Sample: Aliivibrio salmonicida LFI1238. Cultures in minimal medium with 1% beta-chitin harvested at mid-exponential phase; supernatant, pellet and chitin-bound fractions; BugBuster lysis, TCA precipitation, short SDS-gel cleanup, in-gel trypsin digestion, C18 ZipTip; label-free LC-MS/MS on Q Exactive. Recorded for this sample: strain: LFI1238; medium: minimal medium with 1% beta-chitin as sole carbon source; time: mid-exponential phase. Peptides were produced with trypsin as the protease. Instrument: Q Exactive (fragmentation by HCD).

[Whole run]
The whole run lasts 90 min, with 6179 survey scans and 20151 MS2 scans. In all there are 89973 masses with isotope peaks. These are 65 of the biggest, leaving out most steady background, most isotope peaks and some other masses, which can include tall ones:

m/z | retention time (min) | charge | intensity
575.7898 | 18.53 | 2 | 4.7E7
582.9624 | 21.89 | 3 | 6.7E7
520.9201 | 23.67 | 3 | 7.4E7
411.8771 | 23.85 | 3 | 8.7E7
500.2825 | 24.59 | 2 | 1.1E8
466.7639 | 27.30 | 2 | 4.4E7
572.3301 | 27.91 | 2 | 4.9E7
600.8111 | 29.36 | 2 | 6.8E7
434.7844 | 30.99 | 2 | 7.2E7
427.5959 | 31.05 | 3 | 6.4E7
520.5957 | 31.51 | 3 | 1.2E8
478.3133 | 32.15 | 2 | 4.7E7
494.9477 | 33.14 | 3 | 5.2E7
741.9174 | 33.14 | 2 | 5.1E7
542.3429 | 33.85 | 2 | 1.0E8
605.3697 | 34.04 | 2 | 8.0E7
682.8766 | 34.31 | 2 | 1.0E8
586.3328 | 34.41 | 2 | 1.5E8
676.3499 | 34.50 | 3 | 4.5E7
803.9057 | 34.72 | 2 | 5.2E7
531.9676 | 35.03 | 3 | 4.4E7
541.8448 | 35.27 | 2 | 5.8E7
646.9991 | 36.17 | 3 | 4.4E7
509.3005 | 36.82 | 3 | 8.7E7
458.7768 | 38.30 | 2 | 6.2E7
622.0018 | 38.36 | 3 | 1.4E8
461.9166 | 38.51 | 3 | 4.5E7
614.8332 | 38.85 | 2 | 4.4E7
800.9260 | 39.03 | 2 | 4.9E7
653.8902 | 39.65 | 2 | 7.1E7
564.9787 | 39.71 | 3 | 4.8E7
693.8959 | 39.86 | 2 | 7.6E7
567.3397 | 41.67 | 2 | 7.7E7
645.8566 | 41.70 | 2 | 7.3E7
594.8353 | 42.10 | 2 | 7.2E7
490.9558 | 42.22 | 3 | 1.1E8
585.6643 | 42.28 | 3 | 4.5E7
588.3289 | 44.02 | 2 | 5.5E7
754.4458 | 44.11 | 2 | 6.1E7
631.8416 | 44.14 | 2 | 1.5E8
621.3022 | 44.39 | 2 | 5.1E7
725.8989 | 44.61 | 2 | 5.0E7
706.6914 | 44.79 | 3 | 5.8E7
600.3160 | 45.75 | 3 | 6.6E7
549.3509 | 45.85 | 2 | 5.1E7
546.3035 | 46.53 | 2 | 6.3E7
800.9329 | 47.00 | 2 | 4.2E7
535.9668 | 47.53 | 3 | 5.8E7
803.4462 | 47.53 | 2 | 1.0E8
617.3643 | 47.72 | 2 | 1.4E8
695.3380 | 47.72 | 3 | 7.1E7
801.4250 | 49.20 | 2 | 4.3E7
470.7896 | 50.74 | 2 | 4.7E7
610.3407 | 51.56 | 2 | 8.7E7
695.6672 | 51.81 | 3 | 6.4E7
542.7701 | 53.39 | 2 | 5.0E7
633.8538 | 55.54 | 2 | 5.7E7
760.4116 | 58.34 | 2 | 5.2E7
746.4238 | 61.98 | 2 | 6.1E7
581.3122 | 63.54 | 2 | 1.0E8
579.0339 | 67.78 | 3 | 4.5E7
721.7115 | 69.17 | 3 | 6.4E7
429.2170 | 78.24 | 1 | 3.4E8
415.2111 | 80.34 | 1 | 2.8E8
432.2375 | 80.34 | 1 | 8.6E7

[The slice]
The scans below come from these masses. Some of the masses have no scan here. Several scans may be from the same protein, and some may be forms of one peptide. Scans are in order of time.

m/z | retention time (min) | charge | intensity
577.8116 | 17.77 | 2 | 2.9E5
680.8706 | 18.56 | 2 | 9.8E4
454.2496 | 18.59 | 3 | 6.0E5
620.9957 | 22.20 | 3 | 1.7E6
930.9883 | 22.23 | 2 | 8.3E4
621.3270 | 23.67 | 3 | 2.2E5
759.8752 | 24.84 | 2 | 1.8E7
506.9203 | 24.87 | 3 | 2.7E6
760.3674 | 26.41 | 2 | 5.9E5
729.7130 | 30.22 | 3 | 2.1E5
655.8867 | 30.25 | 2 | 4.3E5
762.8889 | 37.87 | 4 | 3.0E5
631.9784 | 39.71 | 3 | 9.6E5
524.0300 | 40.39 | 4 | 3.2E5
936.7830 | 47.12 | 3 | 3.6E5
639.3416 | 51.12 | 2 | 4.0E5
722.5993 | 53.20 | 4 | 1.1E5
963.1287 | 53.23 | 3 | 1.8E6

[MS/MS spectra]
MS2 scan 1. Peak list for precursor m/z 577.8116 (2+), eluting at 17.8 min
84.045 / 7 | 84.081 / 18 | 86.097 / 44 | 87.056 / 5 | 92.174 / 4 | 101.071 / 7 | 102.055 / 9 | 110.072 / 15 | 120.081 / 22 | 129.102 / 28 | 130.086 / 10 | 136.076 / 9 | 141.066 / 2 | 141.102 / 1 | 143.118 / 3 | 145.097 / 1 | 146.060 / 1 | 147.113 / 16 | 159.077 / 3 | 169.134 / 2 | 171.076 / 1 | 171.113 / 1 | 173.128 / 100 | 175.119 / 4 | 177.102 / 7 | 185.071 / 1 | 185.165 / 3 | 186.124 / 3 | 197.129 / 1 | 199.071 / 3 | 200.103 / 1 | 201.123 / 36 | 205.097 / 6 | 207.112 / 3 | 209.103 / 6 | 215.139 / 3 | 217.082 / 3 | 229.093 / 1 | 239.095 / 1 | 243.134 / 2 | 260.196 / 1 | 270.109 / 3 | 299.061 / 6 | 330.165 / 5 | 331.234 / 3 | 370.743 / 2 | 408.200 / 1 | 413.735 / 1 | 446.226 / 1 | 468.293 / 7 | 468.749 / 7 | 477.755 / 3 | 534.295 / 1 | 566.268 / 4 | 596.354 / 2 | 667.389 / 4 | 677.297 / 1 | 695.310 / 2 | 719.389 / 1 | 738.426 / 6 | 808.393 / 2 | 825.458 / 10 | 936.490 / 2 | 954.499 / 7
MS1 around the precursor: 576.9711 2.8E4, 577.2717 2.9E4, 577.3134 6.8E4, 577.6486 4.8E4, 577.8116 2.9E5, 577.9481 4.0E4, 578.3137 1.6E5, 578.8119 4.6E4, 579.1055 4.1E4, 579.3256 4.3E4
Peak labels: 84.045 = imm. E-H2O | 84.081 = imm. K-NH3 | 86.097 = imm. L/I | 101.071 = imm. Q | 102.055 = imm. E | 110.072 = imm. H | 129.102 = y1-H2O+ | 130.086 = y1-NH3+ | 141.066 = internal-SA-H2O | 147.113 = y1+ | 159.077 = internal-SA | 173.128 = a2+ | 199.071 = internal-ES-H2O | 200.103 = internal-AQ | 201.123 = b2+ | 209.103 = internal-HA | 215.139 = internal-LE-CO | 217.082 = internal-ES | 243.134 = internal-LE | 260.196 = y2+ | 330.165 = b3+ | 331.234 = y3+ | 408.200 = internal-AAQH | 468.293 = y4+ | 468.749 = y9-H2O++ | 477.755 = y9++ | 534.295 = y10++ | 596.354 = y5+ | 667.389 = y6+ | 738.426 = y7+ | 825.458 = y8+ | 936.490 = y9-H2O+ | 954.499 = y9+
Rank 1: SLESAAQHALK
Estimated confidence: confident, 99%
Other contenders: none found
Protein: S-adenosylmethionine:tRNA ribosyltransferase-isomerase (queA, B6EK66)

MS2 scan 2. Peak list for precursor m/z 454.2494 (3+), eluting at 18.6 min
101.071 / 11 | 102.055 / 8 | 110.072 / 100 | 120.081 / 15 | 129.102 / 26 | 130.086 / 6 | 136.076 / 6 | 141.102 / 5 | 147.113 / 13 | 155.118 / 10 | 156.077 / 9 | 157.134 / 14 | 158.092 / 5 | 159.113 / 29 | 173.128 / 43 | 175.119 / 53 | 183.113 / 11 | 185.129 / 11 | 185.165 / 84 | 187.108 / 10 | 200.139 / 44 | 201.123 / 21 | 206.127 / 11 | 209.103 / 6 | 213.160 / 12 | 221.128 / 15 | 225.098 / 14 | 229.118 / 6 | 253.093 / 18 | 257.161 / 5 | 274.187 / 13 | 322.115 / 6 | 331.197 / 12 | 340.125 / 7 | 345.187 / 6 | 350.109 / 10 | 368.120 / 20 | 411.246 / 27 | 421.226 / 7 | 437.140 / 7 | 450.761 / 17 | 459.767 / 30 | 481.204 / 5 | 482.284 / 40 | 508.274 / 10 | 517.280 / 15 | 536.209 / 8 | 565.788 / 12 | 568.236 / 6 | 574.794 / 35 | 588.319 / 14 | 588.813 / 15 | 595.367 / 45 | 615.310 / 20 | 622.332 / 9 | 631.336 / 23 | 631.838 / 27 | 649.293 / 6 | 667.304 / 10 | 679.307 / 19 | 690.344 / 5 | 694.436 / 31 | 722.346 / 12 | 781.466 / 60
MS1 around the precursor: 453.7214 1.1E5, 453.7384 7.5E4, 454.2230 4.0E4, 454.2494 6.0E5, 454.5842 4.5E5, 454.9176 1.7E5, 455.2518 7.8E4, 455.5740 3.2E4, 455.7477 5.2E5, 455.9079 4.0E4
Peak labels: 110.072 = imm. H | 157.134 = internal-LA-CO | 158.092 = y1-NH3+ | 159.113 = internal-SV-CO | 175.119 = y1+ | 185.129 = internal-LA | 185.165 = a2+ | 187.108 = internal-SV | 201.123 = internal-LD-CO | 206.127 = y3++ | 209.103 = internal-AH | 213.160 = b2+ | 225.098 = internal-HS | 229.118 = internal-LD | 253.093 = internal-DH | 257.161 = y2-NH3+ | 274.187 = y2+ | 322.115 = internal-DHS-H2O | 340.125 = internal-DHS | 345.187 = y9+++ | 368.120 = internal-DDH | 411.246 = y3+ | 421.226 = y11+++ | 450.761 = y8-H2O++ | 459.767 = y8++ | 481.204 = internal-LDDH | 482.284 = y4+ | 508.274 = y9-H2O++ | 517.280 = y9++ | 565.788 = y10-H2O++ | 574.794 = y10++ | 595.367 = y5+ | 622.332 = y11-H2O++ | 631.336 = y11++ | 631.838 = y11++ 13C | 649.293 = b6-H2O+ | 667.304 = b6+ | 694.436 = y6+ | 781.466 = y7+
Rank 1: VLDDHSVLAHVR
Estimated confidence: confident, 99%
Other contenders: none found
Protein: S-adenosylmethionine:tRNA ribosyltransferase-isomerase (queA, B6EK66)

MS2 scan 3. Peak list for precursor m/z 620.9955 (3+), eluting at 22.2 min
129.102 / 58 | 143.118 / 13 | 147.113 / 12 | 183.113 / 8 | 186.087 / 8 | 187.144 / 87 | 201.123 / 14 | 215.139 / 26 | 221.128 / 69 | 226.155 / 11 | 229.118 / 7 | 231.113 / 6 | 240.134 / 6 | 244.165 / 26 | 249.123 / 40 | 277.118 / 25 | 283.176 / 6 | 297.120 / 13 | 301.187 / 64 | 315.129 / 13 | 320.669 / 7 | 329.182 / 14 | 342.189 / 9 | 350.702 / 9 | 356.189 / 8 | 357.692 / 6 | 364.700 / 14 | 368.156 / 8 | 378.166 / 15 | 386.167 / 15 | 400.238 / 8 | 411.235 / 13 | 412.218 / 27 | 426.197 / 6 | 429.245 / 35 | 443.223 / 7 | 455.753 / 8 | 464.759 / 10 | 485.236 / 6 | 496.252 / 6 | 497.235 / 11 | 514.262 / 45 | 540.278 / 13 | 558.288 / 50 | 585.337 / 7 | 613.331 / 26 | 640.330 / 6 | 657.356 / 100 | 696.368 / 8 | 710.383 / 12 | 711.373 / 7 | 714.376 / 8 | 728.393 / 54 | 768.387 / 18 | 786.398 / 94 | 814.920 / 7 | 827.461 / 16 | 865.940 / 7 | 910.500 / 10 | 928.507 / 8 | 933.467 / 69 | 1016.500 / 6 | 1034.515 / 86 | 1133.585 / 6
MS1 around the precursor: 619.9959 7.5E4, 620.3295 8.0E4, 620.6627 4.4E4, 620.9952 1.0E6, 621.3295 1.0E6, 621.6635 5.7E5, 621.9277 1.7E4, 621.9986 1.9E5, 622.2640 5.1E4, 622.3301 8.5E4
Peak labels: 129.102 = y1-H2O+ | 147.113 = y1+ | 183.113 = internal-VT-H2O | 186.087 = internal-GQ | 187.144 = a2+ | 201.123 = internal-VT | 215.139 = b2+ | 221.128 = internal-TF-CO | 226.155 = y2-H2O+ | 229.118 = internal-EV | 231.113 = internal-TF-H2O | 244.165 = y2+ | 249.123 = internal-TF | 277.118 = internal-FE | 283.176 = y3-H2O+ | 297.120 = internal-EGQ-H2O | 301.187 = y3+ | 315.129 = internal-EGQ | 320.669 = b6-NH3++ | 329.182 = b6++ | 356.189 = b7-NH3++ | 364.700 = b7++ | 378.166 = internal-TFE | 386.167 = internal-EGQA | 411.235 = y4-H2O+ | 412.218 = y4-NH3+ | 429.245 = y4+ | 443.223 = internal-KEGQ | 455.753 = b9-H2O++ | 464.759 = b9++ | 540.278 = y5-H2O+ | 558.288 = y5+ | 640.330 = b6-NH3+ | 657.356 = b6+ | 710.383 = b7-H2O+ | 711.373 = b7-NH3+ | 728.393 = b7+ | 768.387 = y7-H2O+ | 786.398 = y7+ | 814.920 = y15-H2O++ | 827.461 = b8+ | 910.500 = b9-H2O+ | 928.507 = b9+ | 933.467 = y8+ | 1016.500 = y9-H2O+ | 1034.515 = y9+ | 1133.585 = y10+
Rank 1: TLKEGQAVTFEVEQGPK
Estimated confidence: confident, 99%
Other contenders: none found
Protein: Cold shock-like protein (VSAL_II0614, B6ERN5)

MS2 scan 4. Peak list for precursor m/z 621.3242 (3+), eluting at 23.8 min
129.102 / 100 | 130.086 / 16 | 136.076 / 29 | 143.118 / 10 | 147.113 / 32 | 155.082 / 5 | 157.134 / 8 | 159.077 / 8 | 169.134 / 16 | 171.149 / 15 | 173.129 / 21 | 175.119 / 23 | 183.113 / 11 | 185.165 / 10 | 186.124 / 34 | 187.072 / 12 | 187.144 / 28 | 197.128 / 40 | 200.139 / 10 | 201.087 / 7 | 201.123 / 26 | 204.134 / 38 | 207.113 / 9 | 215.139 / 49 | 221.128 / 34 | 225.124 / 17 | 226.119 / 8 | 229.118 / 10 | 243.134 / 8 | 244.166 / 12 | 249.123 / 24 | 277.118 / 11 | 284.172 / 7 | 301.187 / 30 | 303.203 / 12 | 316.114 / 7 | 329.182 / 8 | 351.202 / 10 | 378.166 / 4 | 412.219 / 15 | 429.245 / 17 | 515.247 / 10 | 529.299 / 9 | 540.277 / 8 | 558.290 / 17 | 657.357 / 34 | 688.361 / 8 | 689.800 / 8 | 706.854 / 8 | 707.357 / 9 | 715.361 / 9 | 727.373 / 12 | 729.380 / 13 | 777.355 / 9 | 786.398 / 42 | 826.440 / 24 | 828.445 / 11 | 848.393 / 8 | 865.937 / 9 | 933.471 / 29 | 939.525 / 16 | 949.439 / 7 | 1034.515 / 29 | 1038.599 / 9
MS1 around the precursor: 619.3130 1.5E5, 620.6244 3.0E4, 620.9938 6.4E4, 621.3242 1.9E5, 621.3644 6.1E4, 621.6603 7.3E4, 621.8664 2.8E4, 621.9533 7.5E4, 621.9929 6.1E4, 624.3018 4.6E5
Relative to scan 3, this peptide measures about 0.99 Da heavier. Recurring here: scan 3's y1+, y2+, y3+, y4+, y5+, y7+, y8+ and y9+. Moved by the same mass: that scan's b7+ to 729.380, b8+ to 828.445.
Peak labels: 129.102 = y1-H2O+ | 130.086 = y1-NH3+ | 147.113 = y1+ | 187.144 = a2+ | 197.128 = b2-H2O+ | 215.139 = b2+ | 244.166 = y2+ | 301.187 = y3+ | 316.114 = internal-EGQ(deam) | 329.182 = y6++ | 378.166 = internal-TFE | 412.219 = y4-NH3+ | 429.245 = y4+ | 529.299 = b5+ | 540.277 = y5-H2O+ | 558.290 = y5+ | 657.357 = y6+ | 729.380 = b7+ | 786.398 = y7+ | 828.445 = b8+ | 933.471 = y8+ | 1034.515 = y9+
Rank 1: TLKEGQ(deam)AVTFEVEQGPK
Estimated confidence: fairly confident, 95%
Other contenders: none found
Protein: Cold shock-like protein (VSAL_II0614, B6ERN5)

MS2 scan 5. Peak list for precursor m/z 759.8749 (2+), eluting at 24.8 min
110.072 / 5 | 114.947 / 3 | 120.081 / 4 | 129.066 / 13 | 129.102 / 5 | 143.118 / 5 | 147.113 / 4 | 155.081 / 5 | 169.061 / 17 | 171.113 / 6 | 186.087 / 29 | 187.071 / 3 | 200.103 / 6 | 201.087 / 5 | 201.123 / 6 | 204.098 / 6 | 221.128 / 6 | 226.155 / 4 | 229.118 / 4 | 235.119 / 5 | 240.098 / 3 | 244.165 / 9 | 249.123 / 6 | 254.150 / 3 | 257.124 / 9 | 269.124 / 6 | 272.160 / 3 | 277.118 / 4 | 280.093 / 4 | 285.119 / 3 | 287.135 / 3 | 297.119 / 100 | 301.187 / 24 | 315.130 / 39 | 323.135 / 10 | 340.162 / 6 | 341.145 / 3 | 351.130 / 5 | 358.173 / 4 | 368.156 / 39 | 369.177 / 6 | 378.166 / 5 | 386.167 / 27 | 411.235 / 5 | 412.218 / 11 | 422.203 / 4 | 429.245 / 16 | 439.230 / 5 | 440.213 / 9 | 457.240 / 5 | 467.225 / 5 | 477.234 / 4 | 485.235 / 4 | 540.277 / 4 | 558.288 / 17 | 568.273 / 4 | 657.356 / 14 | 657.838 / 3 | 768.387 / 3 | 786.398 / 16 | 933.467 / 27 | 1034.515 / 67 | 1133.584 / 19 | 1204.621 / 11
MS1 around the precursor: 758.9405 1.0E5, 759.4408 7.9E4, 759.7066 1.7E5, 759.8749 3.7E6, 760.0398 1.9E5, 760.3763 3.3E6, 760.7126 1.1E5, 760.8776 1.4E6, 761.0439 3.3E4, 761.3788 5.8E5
Relative to scan 3, the neutral mass is about 342.23 Da lighter. The peaks in common include that scan's y2+, y3+, y4+, y5+, y7+, y8+, y9+ and y10+. Moved by the same mass: that scan's b6+ to 315.130 (b3+ here), b7+ to 386.167 (b4+ here), b8+ to 485.235 (b5+ here).
Peak labels: 120.081 = imm. F | 129.102 = y1-H2O+ | 143.118 = internal-AV-CO | 147.113 = y1+ | 155.081 = internal-GP | 169.061 = b2-H2O+ | 171.113 = internal-AV | 186.087 = internal-GQ | 187.071 = b2+ | 200.103 = internal-QA | 201.123 = internal-VT | 221.128 = internal-TF-CO | 226.155 = y2-H2O+ | 229.118 = internal-EV | 244.165 = y2+ | 249.123 = internal-TF | 254.150 = internal-AVT-H2O | 257.124 = internal-GQA | 272.160 = internal-AVT | 277.118 = internal-FE | 287.135 = a3+ | 297.119 = b3-H2O+ | 301.187 = y3+ | 315.130 = b3+ | 358.173 = a4+ | 368.156 = b4-H2O+ | 378.166 = internal-TFE | 386.167 = b4+ | 411.235 = y4-H2O+ | 412.218 = y4-NH3+ | 429.245 = y4+ | 457.240 = a5+ | 467.225 = b5-H2O+ | 477.234 = internal-VTFE | 485.235 = b5+ | 540.277 = y5-H2O+ | 558.288 = y5+ | 568.273 = b6-H2O+ | 657.356 = y6+ | 657.838 = y12-H2O++ | 768.387 = y7-H2O+ | 786.398 = y7+ | 933.467 = y8+ | 1034.515 = y9+ | 1133.584 = y10+ | 1204.621 = y11+
Rank 1: EGQAVTFEVEQGPK
Estimated confidence: confident, 99%
Other contenders: none found
Protein: Cold shock-like protein (VSAL_II0614, B6ERN5)

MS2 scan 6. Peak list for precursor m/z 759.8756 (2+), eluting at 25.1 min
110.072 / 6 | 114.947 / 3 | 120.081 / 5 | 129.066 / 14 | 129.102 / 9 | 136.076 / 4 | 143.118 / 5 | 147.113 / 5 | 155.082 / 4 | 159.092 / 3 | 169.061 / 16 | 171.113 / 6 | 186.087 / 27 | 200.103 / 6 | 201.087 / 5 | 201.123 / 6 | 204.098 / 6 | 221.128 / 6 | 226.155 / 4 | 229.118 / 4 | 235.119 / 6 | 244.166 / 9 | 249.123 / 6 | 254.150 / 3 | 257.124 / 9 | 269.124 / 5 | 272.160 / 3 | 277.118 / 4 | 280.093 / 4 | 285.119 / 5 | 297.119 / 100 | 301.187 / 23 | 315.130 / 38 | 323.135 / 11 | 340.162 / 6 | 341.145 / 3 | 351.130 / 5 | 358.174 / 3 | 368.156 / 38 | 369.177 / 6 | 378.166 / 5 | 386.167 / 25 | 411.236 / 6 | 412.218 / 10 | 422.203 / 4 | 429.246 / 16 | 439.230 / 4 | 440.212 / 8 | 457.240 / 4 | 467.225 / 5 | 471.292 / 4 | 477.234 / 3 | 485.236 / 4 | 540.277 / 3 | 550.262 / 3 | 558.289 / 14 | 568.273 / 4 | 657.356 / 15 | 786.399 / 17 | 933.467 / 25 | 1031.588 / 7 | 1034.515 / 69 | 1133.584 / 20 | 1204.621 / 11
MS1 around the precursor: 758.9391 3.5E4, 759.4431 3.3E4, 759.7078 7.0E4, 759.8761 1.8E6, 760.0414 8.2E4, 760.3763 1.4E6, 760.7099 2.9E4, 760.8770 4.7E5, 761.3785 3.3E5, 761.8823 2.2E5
Same precursor as scan 5 and at about the same time. Recurring here: that scan's y4+, y5+, y6+, y7+, y8+, y9+, y10+ and y11+.
Peak labels: 120.081 = imm. F | 129.102 = y1-H2O+ | 143.118 = internal-AV-CO | 147.113 = y1+ | 155.082 = internal-GP | 169.061 = b2-H2O+ | 171.113 = internal-AV | 186.087 = internal-GQ | 200.103 = internal-QA | 201.123 = internal-VT | 221.128 = internal-TF-CO | 226.155 = y2-H2O+ | 229.118 = internal-EV | 244.166 = y2+ | 249.123 = internal-TF | 254.150 = internal-AVT-H2O | 257.124 = internal-GQA | 272.160 = internal-AVT | 277.118 = internal-FE | 297.119 = b3-H2O+ | 301.187 = y3+ | 315.130 = b3+ | 358.174 = a4+ | 368.156 = b4-H2O+ | 378.166 = internal-TFE | 386.167 = b4+ | 411.236 = y4-H2O+ | 412.218 = y4-NH3+ | 429.246 = y4+ | 457.240 = a5+ | 467.225 = b5-H2O+ | 477.234 = internal-VTFE | 485.236 = b5+ | 540.277 = y5-H2O+ | 558.289 = y5+ | 568.273 = b6-H2O+ | 657.356 = y6+ | 786.399 = y7+ | 933.467 = y8+ | 1034.515 = y9+ | 1133.584 = y10+ | 1204.621 = y11+
Rank 1: EGQAVTFEVEQGPK
Estimated confidence: confident, 99%
Other contenders: none found
Protein: Cold shock-like protein (VSAL_II0614, B6ERN5)

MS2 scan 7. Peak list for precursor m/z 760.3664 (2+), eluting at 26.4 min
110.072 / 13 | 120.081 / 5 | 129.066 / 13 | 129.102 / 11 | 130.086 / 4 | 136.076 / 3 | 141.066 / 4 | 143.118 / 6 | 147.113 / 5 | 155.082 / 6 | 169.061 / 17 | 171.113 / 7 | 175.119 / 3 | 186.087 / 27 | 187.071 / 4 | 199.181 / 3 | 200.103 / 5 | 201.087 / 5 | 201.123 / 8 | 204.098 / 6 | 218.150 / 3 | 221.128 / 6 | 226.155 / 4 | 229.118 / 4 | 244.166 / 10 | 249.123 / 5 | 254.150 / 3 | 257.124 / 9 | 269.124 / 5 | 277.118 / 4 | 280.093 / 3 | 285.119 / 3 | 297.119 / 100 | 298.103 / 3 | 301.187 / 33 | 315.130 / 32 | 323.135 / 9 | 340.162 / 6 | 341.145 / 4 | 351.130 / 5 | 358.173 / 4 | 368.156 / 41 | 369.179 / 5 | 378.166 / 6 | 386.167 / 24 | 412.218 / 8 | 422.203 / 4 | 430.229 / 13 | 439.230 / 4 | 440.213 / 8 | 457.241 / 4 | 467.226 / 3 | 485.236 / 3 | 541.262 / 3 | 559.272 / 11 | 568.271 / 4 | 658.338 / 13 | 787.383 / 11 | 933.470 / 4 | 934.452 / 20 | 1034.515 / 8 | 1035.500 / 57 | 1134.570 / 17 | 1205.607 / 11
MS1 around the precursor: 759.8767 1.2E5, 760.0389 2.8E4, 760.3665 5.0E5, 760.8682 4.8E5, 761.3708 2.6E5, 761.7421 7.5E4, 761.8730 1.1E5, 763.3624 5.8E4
Relative to scan 6, this peptide measures about 0.98 Da heavier. Recurring here: that scan's b3+, b4+, b5+, y1+, y2+ and y3+. Shifted by that mass: scan 6's y4+ to 430.229, y5+ to 559.272, y6+ to 658.338, y7+ to 787.383, y8+ to 934.452.
Peak labels: 120.081 = imm. F | 129.102 = y1-H2O+ | 130.086 = y1-NH3+ | 143.118 = internal-AV-CO | 147.113 = y1+ | 155.082 = internal-GP | 169.061 = b2-H2O+ | 171.113 = internal-AV | 186.087 = internal-GQ | 187.071 = b2+ | 200.103 = internal-QA | 201.123 = internal-VT | 221.128 = internal-TF-CO | 226.155 = y2-H2O+ | 229.118 = internal-EV | 244.166 = y2+ | 249.123 = internal-TF | 257.124 = internal-GQA | 277.118 = internal-FE | 297.119 = b3-H2O+ | 298.103 = b3-NH3+ | 301.187 = y3+ | 315.130 = b3+ | 358.173 = a4+ | 368.156 = b4-H2O+ | 378.166 = internal-TFE | 386.167 = b4+ | 412.218 = y4-H2O+ | 430.229 = y4+ | 457.241 = a5+ | 467.226 = b5-H2O+ | 485.236 = b5+ | 541.262 = y5-H2O+ | 559.272 = y5+ | 568.271 = b6-H2O+ | 658.338 = y6+ | 787.383 = y7+ | 934.452 = y8+ | 1035.500 = y9+ | 1134.570 = y10+ | 1205.607 = y11+
Rank 1: EGQAVTFEVEQ(deam)GPK
Estimated confidence: confident, 99%
Other contenders: none found
Protein: Cold shock-like protein (VSAL_II0614, B6ERN5)

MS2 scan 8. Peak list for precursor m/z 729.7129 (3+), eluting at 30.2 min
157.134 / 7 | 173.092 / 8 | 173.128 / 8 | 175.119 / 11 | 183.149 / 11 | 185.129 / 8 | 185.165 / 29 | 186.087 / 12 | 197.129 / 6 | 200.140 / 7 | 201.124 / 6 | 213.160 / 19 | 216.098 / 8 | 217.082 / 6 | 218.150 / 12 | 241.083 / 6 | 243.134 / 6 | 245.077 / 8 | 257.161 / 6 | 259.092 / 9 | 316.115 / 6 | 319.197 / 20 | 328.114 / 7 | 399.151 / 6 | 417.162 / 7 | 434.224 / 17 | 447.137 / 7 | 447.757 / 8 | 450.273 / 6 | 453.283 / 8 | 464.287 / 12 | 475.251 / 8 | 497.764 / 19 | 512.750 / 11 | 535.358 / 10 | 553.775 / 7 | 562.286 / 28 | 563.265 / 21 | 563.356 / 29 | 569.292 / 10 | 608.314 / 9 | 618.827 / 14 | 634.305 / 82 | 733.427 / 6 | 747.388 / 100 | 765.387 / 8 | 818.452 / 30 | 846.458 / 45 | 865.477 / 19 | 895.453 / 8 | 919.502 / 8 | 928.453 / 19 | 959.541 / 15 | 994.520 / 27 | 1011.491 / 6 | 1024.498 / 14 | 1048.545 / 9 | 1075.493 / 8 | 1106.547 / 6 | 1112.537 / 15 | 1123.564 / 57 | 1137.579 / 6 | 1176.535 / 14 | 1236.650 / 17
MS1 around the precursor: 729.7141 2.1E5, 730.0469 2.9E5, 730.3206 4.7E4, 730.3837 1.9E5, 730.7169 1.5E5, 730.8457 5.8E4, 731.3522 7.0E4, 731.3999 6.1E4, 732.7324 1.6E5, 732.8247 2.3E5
Peak labels: -
Rank 1: none found

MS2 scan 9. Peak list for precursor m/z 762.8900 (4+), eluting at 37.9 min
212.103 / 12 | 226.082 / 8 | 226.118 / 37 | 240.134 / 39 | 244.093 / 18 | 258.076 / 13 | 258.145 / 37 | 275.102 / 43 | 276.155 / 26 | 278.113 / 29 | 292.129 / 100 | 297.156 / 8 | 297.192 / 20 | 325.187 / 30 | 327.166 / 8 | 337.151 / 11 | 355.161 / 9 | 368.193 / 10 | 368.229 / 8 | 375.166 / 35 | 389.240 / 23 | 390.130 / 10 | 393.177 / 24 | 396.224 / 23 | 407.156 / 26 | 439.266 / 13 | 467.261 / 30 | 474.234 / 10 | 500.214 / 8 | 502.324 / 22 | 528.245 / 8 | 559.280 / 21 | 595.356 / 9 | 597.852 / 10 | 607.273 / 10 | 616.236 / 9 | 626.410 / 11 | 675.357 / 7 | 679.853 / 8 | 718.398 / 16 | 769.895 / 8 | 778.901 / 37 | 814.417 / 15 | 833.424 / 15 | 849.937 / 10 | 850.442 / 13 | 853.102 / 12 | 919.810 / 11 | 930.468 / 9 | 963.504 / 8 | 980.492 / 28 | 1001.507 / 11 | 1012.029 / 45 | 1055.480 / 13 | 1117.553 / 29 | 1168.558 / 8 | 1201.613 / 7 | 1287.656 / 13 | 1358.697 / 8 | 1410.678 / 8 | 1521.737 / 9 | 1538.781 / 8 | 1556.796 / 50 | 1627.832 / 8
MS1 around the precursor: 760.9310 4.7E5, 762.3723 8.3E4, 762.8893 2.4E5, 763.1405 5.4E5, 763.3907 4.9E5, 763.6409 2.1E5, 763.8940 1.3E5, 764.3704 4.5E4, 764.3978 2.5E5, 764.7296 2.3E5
Peak labels: 226.082 = internal-NE-H2O | 226.118 = internal-PGA | 240.134 = internal-AAP | 244.093 = internal-NE | 258.145 = y2-H2O+ | 275.102 = b2-NH3+ | 276.155 = y2+ | 278.113 = internal-YN | 292.129 = b2+ | 325.187 = internal-PGAV | 327.166 = internal-PTAG | 375.166 = b3-H2O+ | 389.240 = y3+ | 393.177 = b3+ | 396.224 = internal-PGAVA | 407.156 = internal-YNE | 467.261 = internal-PGAVAA | 474.234 = b4-H2O+ | 502.324 = y4+ | 559.280 = y9++ | 679.853 = y12++ | 718.398 = y6+ | 769.895 = y14-H2O++ | 778.901 = y14++ | 814.417 = y15++ | 833.424 = y7+ | 849.937 = y16++ | 850.442 = y16++ 13C | 853.102 = y24+++ | 919.810 = y26+++ | 963.504 = y19++ | 980.492 = y8+ | 1012.029 = y20++ | 1117.553 = y9+ | 1287.656 = y11+ | 1358.697 = y12+ | 1538.781 = y14-H2O+ | 1556.796 = y14+ | 1627.832 = y15+
Rank 1: YQTVYNEKPGAVAAPTAGLHFDTDILEK
Estimated confidence: confident, 99%
Other contenders: none found
Protein: S-adenosylmethionine:tRNA ribosyltransferase-isomerase (queA, B6EK66)

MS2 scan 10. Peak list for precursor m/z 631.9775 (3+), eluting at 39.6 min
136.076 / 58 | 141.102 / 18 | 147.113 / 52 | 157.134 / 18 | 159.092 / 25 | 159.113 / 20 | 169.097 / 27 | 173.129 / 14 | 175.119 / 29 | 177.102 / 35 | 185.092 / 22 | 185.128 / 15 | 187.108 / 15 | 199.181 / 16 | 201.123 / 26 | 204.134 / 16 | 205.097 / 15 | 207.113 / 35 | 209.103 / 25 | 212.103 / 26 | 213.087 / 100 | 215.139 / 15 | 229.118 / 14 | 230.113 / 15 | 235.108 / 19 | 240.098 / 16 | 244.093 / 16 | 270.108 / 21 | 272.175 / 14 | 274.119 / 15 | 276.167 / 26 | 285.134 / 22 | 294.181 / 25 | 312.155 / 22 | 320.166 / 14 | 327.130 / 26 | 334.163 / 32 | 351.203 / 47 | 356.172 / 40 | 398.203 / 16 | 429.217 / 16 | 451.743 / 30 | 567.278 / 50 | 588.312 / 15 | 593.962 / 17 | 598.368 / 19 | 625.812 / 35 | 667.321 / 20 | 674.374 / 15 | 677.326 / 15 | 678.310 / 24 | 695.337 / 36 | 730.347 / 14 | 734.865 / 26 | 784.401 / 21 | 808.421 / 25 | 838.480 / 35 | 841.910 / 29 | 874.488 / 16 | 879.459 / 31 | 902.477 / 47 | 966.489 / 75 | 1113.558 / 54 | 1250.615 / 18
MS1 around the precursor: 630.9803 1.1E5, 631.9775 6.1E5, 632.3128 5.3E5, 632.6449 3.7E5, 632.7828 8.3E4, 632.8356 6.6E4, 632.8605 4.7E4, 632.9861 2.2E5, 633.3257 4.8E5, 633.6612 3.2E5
Peak labels: 147.113 = y1+ | 212.103 = b3+ | 270.108 = internal-GPD | 294.181 = y2+ | 312.155 = internal-PDV | 327.130 = b4+ | 351.203 = y3+ | 356.172 = internal-FAH | 567.278 = y5+ | 593.962 = y16+++ | 625.812 = y11++ | 667.321 = internal-PDVFAH | 677.326 = y6-H2O+ | 678.310 = y6-NH3+ | 695.337 = y6+ | 734.865 = y13++ | 784.401 = y14++ | 808.421 = y7+ | 841.910 = y15++ | 879.459 = y8+ | 966.489 = y9+ | 1113.558 = y10+ | 1250.615 = y11+
Rank 1: GGPDVFAHFSAIQSEGFK
Estimated confidence: confident, 99%
Other contenders: none found
Protein: Cold shock-like protein (VSAL_II0614, B6ERN5)

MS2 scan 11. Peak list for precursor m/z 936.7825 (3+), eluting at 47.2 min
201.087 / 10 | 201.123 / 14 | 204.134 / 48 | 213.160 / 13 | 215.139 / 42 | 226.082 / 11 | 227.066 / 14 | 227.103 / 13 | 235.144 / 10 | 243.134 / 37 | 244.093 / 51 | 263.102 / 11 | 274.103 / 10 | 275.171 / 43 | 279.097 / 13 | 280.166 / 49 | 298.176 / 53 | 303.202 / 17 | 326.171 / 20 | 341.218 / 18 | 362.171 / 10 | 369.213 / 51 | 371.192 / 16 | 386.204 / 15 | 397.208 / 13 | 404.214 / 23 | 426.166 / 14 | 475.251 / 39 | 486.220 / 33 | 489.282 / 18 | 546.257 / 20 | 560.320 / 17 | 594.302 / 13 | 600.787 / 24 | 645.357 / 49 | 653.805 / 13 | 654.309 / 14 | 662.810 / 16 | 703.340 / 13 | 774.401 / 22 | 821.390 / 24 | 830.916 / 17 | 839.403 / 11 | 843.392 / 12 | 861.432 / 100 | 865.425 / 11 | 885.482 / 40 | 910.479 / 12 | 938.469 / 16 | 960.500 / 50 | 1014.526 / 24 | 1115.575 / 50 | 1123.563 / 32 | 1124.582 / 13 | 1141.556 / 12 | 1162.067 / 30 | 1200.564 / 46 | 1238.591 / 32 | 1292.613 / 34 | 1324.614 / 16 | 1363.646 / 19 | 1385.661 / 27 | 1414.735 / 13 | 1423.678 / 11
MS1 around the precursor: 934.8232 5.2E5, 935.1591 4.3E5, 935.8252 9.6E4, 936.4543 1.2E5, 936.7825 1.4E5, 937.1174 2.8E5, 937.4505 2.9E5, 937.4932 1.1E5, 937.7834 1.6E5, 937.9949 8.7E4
Peak labels: 201.087 = internal-AE | 204.134 = y2+ | 215.139 = a2+ | 243.134 = b2+ | 244.093 = internal-QD | 263.102 = internal-FD | 274.103 = internal-SEG | 275.171 = y3+ | 279.097 = internal-DY | 362.171 = internal-VFD | 371.192 = b3+ | 386.204 = y4-H2O+ | 404.214 = y4+ | 426.166 = internal-FDY | 475.251 = y5+ | 486.220 = b4+ | 594.302 = internal-PPRNE | 645.357 = y7+ | 653.805 = b12-H2O++ | 654.309 = b12-H2O++ 13C | 662.810 = b12++ | 703.340 = b13-H2O++ | 774.401 = y8+ | 843.392 = b15++ | 861.432 = y9+ | 865.425 = y17++ | 960.500 = y10+ | 1123.563 = y11+ | 1162.067 = y22++ | 1238.591 = y12+ | 1324.614 = b12+ | 1385.661 = y13+ | 1423.678 = b13+
Rank 1: LEQDPPRNETGSVFDYVSEGLAEAGK
Estimated confidence: confident, 99%
Other contenders: none found
Protein: ATP-binding protein Uup (uup, B6ELS0)

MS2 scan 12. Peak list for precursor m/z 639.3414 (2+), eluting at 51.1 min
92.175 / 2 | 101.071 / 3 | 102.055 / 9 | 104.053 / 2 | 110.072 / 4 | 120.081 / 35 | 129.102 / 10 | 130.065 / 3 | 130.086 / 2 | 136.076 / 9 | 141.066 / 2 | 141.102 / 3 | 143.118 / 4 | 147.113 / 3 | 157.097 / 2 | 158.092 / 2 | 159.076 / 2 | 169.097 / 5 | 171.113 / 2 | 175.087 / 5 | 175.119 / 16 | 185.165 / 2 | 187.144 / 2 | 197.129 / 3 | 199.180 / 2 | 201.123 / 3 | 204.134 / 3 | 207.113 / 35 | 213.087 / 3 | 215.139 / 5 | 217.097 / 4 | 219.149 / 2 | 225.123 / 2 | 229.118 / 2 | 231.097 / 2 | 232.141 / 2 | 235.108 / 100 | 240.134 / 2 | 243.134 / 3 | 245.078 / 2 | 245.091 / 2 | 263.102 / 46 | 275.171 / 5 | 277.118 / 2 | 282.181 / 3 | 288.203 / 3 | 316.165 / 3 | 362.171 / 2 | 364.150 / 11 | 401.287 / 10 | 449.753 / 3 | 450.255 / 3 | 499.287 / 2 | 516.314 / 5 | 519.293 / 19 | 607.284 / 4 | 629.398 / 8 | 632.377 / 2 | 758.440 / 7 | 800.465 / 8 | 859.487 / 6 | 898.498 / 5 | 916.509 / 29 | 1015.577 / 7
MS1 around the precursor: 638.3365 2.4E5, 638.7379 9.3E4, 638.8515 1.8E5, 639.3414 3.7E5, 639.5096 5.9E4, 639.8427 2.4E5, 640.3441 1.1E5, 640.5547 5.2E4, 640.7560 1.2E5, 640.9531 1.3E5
Peak labels: 102.055 = imm. E | 120.081 = imm. F | 129.102 = internal-VG-CO | 141.066 = internal-GT-H2O | 157.097 = internal-VG | 158.092 = y1-NH3+ | 159.076 = internal-GT | 175.119 = y1+ | 201.123 = internal-LD-CO | 213.087 = internal-TE-H2O | 215.139 = internal-EL-CO | 225.123 = internal-EL-H2O | 229.118 = internal-LD | 231.097 = internal-TE | 235.108 = a2+ | 243.134 = internal-EL | 245.091 = b2-H2O+ | 263.102 = b2+ | 288.203 = y2+ | 362.171 = b3+ | 401.287 = y3+ | 449.753 = y8-H2O++ | 450.255 = y8-H2O++ 13C | 499.287 = y4-NH3+ | 516.314 = y4+ | 629.398 = y5+ | 758.440 = y6+ | 859.487 = y7+ | 898.498 = y8-H2O+ | 916.509 = y8+ | 1015.577 = y9+
Rank 1: DFVGTELDLIR
Estimated confidence: confident, 99%
Other contenders: none found
Protein: Ribonuclease G (cafA, B6EM91)

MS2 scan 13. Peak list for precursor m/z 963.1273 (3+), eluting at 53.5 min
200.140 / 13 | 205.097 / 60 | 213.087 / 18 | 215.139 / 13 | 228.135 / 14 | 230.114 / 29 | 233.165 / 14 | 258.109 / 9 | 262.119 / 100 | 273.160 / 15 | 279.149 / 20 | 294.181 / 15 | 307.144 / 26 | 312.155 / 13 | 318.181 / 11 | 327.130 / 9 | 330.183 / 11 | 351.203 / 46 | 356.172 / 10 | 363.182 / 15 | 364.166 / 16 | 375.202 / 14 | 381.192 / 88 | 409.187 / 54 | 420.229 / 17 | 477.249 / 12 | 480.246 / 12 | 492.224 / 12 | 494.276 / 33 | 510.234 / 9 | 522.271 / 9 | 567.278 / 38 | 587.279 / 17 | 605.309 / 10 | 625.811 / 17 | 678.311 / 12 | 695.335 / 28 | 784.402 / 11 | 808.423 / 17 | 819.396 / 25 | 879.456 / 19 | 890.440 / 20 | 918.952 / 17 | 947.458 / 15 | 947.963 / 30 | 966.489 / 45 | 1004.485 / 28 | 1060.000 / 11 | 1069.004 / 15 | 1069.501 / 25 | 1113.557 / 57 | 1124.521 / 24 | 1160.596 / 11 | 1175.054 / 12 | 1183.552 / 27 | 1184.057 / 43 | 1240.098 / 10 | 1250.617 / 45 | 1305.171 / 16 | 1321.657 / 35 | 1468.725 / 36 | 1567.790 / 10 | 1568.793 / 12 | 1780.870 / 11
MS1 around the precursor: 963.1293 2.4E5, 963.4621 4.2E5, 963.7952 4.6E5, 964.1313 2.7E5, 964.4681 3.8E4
Relative to scan 10, the neutral mass is about 993.45 Da heavier. The peaks in common include that scan's y6+, y7+, y8+, y9+, y10+, y11+, y11++ and y14++.
Peak labels: 205.097 = b2+ | 213.087 = internal-PD | 215.139 = internal-IT | 230.114 = internal-TQ | 258.109 = internal-QE | 262.119 = b3+ | 294.181 = y2+ | 312.155 = internal-PDV | 318.181 = internal-GFI | 327.130 = internal-GGPD | 351.203 = y3+ | 356.172 = internal-FAH | 381.192 = a4+ | 409.187 = b4+ | 480.246 = y4+ | 494.276 = a5+ | 522.271 = b5+ | 567.278 = y5+ | 605.309 = b6-H2O+ | 625.811 = y11++ | 678.311 = y6-NH3+ | 695.335 = y6+ | 784.402 = y14++ | 808.423 = y7+ | 879.456 = y8+ | 890.440 = y16++ | 918.952 = y17++ | 947.458 = y18++ | 947.963 = y18++ 13C | 966.489 = y9+ | 1004.485 = y19++ | 1060.000 = y20-H2O++ | 1069.004 = y20++ | 1069.501 = y20++ 13C | 1113.557 = y10+ | 1124.521 = y21-NH3++ | 1175.054 = y22-NH3++ | 1183.552 = y22++ | 1184.057 = y22++ 13C | 1240.098 = y23++ | 1250.617 = y11+ | 1321.657 = y12+ | 1468.725 = y13+ | 1567.790 = y14+ | 1568.793 = y14+ 13C
Rank 1: GFGFITQENGGPDVFAHFSAIQSEGFK
Estimated confidence: confident, 99%
Other contenders: none found
Protein: Cold shock-like protein (VSAL_II0614, B6ERN5)

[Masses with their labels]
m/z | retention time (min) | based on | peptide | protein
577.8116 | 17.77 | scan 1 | SLESAAQHALK | queA
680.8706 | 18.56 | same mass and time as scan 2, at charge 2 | VLDDHSVLAHVR | queA
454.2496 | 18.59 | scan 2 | VLDDHSVLAHVR | queA
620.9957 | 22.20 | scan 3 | TLKEGQAVTFEVEQGPK | Cold shock-like protein (B6ERN5)
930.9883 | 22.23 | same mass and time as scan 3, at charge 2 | TLKEGQAVTFEVEQGPK | Cold shock-like protein (B6ERN5)
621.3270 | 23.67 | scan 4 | TLKEGQ(deam)AVTFEVEQGPK | Cold shock-like protein (B6ERN5)
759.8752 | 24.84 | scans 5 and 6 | EGQAVTFEVEQGPK | Cold shock-like protein (B6ERN5)
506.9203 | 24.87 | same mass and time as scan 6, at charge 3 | EGQAVTFEVEQGPK | Cold shock-like protein (B6ERN5)
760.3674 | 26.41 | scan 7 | EGQAVTFEVEQ(deam)GPK | Cold shock-like protein (B6ERN5)
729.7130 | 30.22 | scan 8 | unknown | -
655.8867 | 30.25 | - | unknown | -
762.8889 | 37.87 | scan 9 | YQTVYNEKPGAVAAPTAGLHFDTDILEK | queA
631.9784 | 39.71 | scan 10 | GGPDVFAHFSAIQSEGFK | Cold shock-like protein (B6ERN5)
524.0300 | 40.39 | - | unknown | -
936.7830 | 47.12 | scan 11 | LEQDPPRNETGSVFDYVSEGLAEAGK | uup
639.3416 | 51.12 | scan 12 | DFVGTELDLIR | cafA
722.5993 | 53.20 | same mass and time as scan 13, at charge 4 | GFGFITQENGGPDVFAHFSAIQSEGFK | Cold shock-like protein (B6ERN5)
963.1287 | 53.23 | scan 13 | GFGFITQENGGPDVFAHFSAIQSEGFK | Cold shock-like protein (B6ERN5)

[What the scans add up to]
- Scans 1, 2 and 9: 3 peptides of S-adenosylmethionine:tRNA ribosyltransferase-isomerase (queA, B6EK66). These scans cover residues 85-96, 165-192 and 260-270 of its 350 residues.
- Scans 3, 4, 5, 6, 7, 10 and 13: 4 peptides of Cold shock-like protein (VSAL_II0614, B6ERN5). These scans cover residues 16-59 of its 69 residues.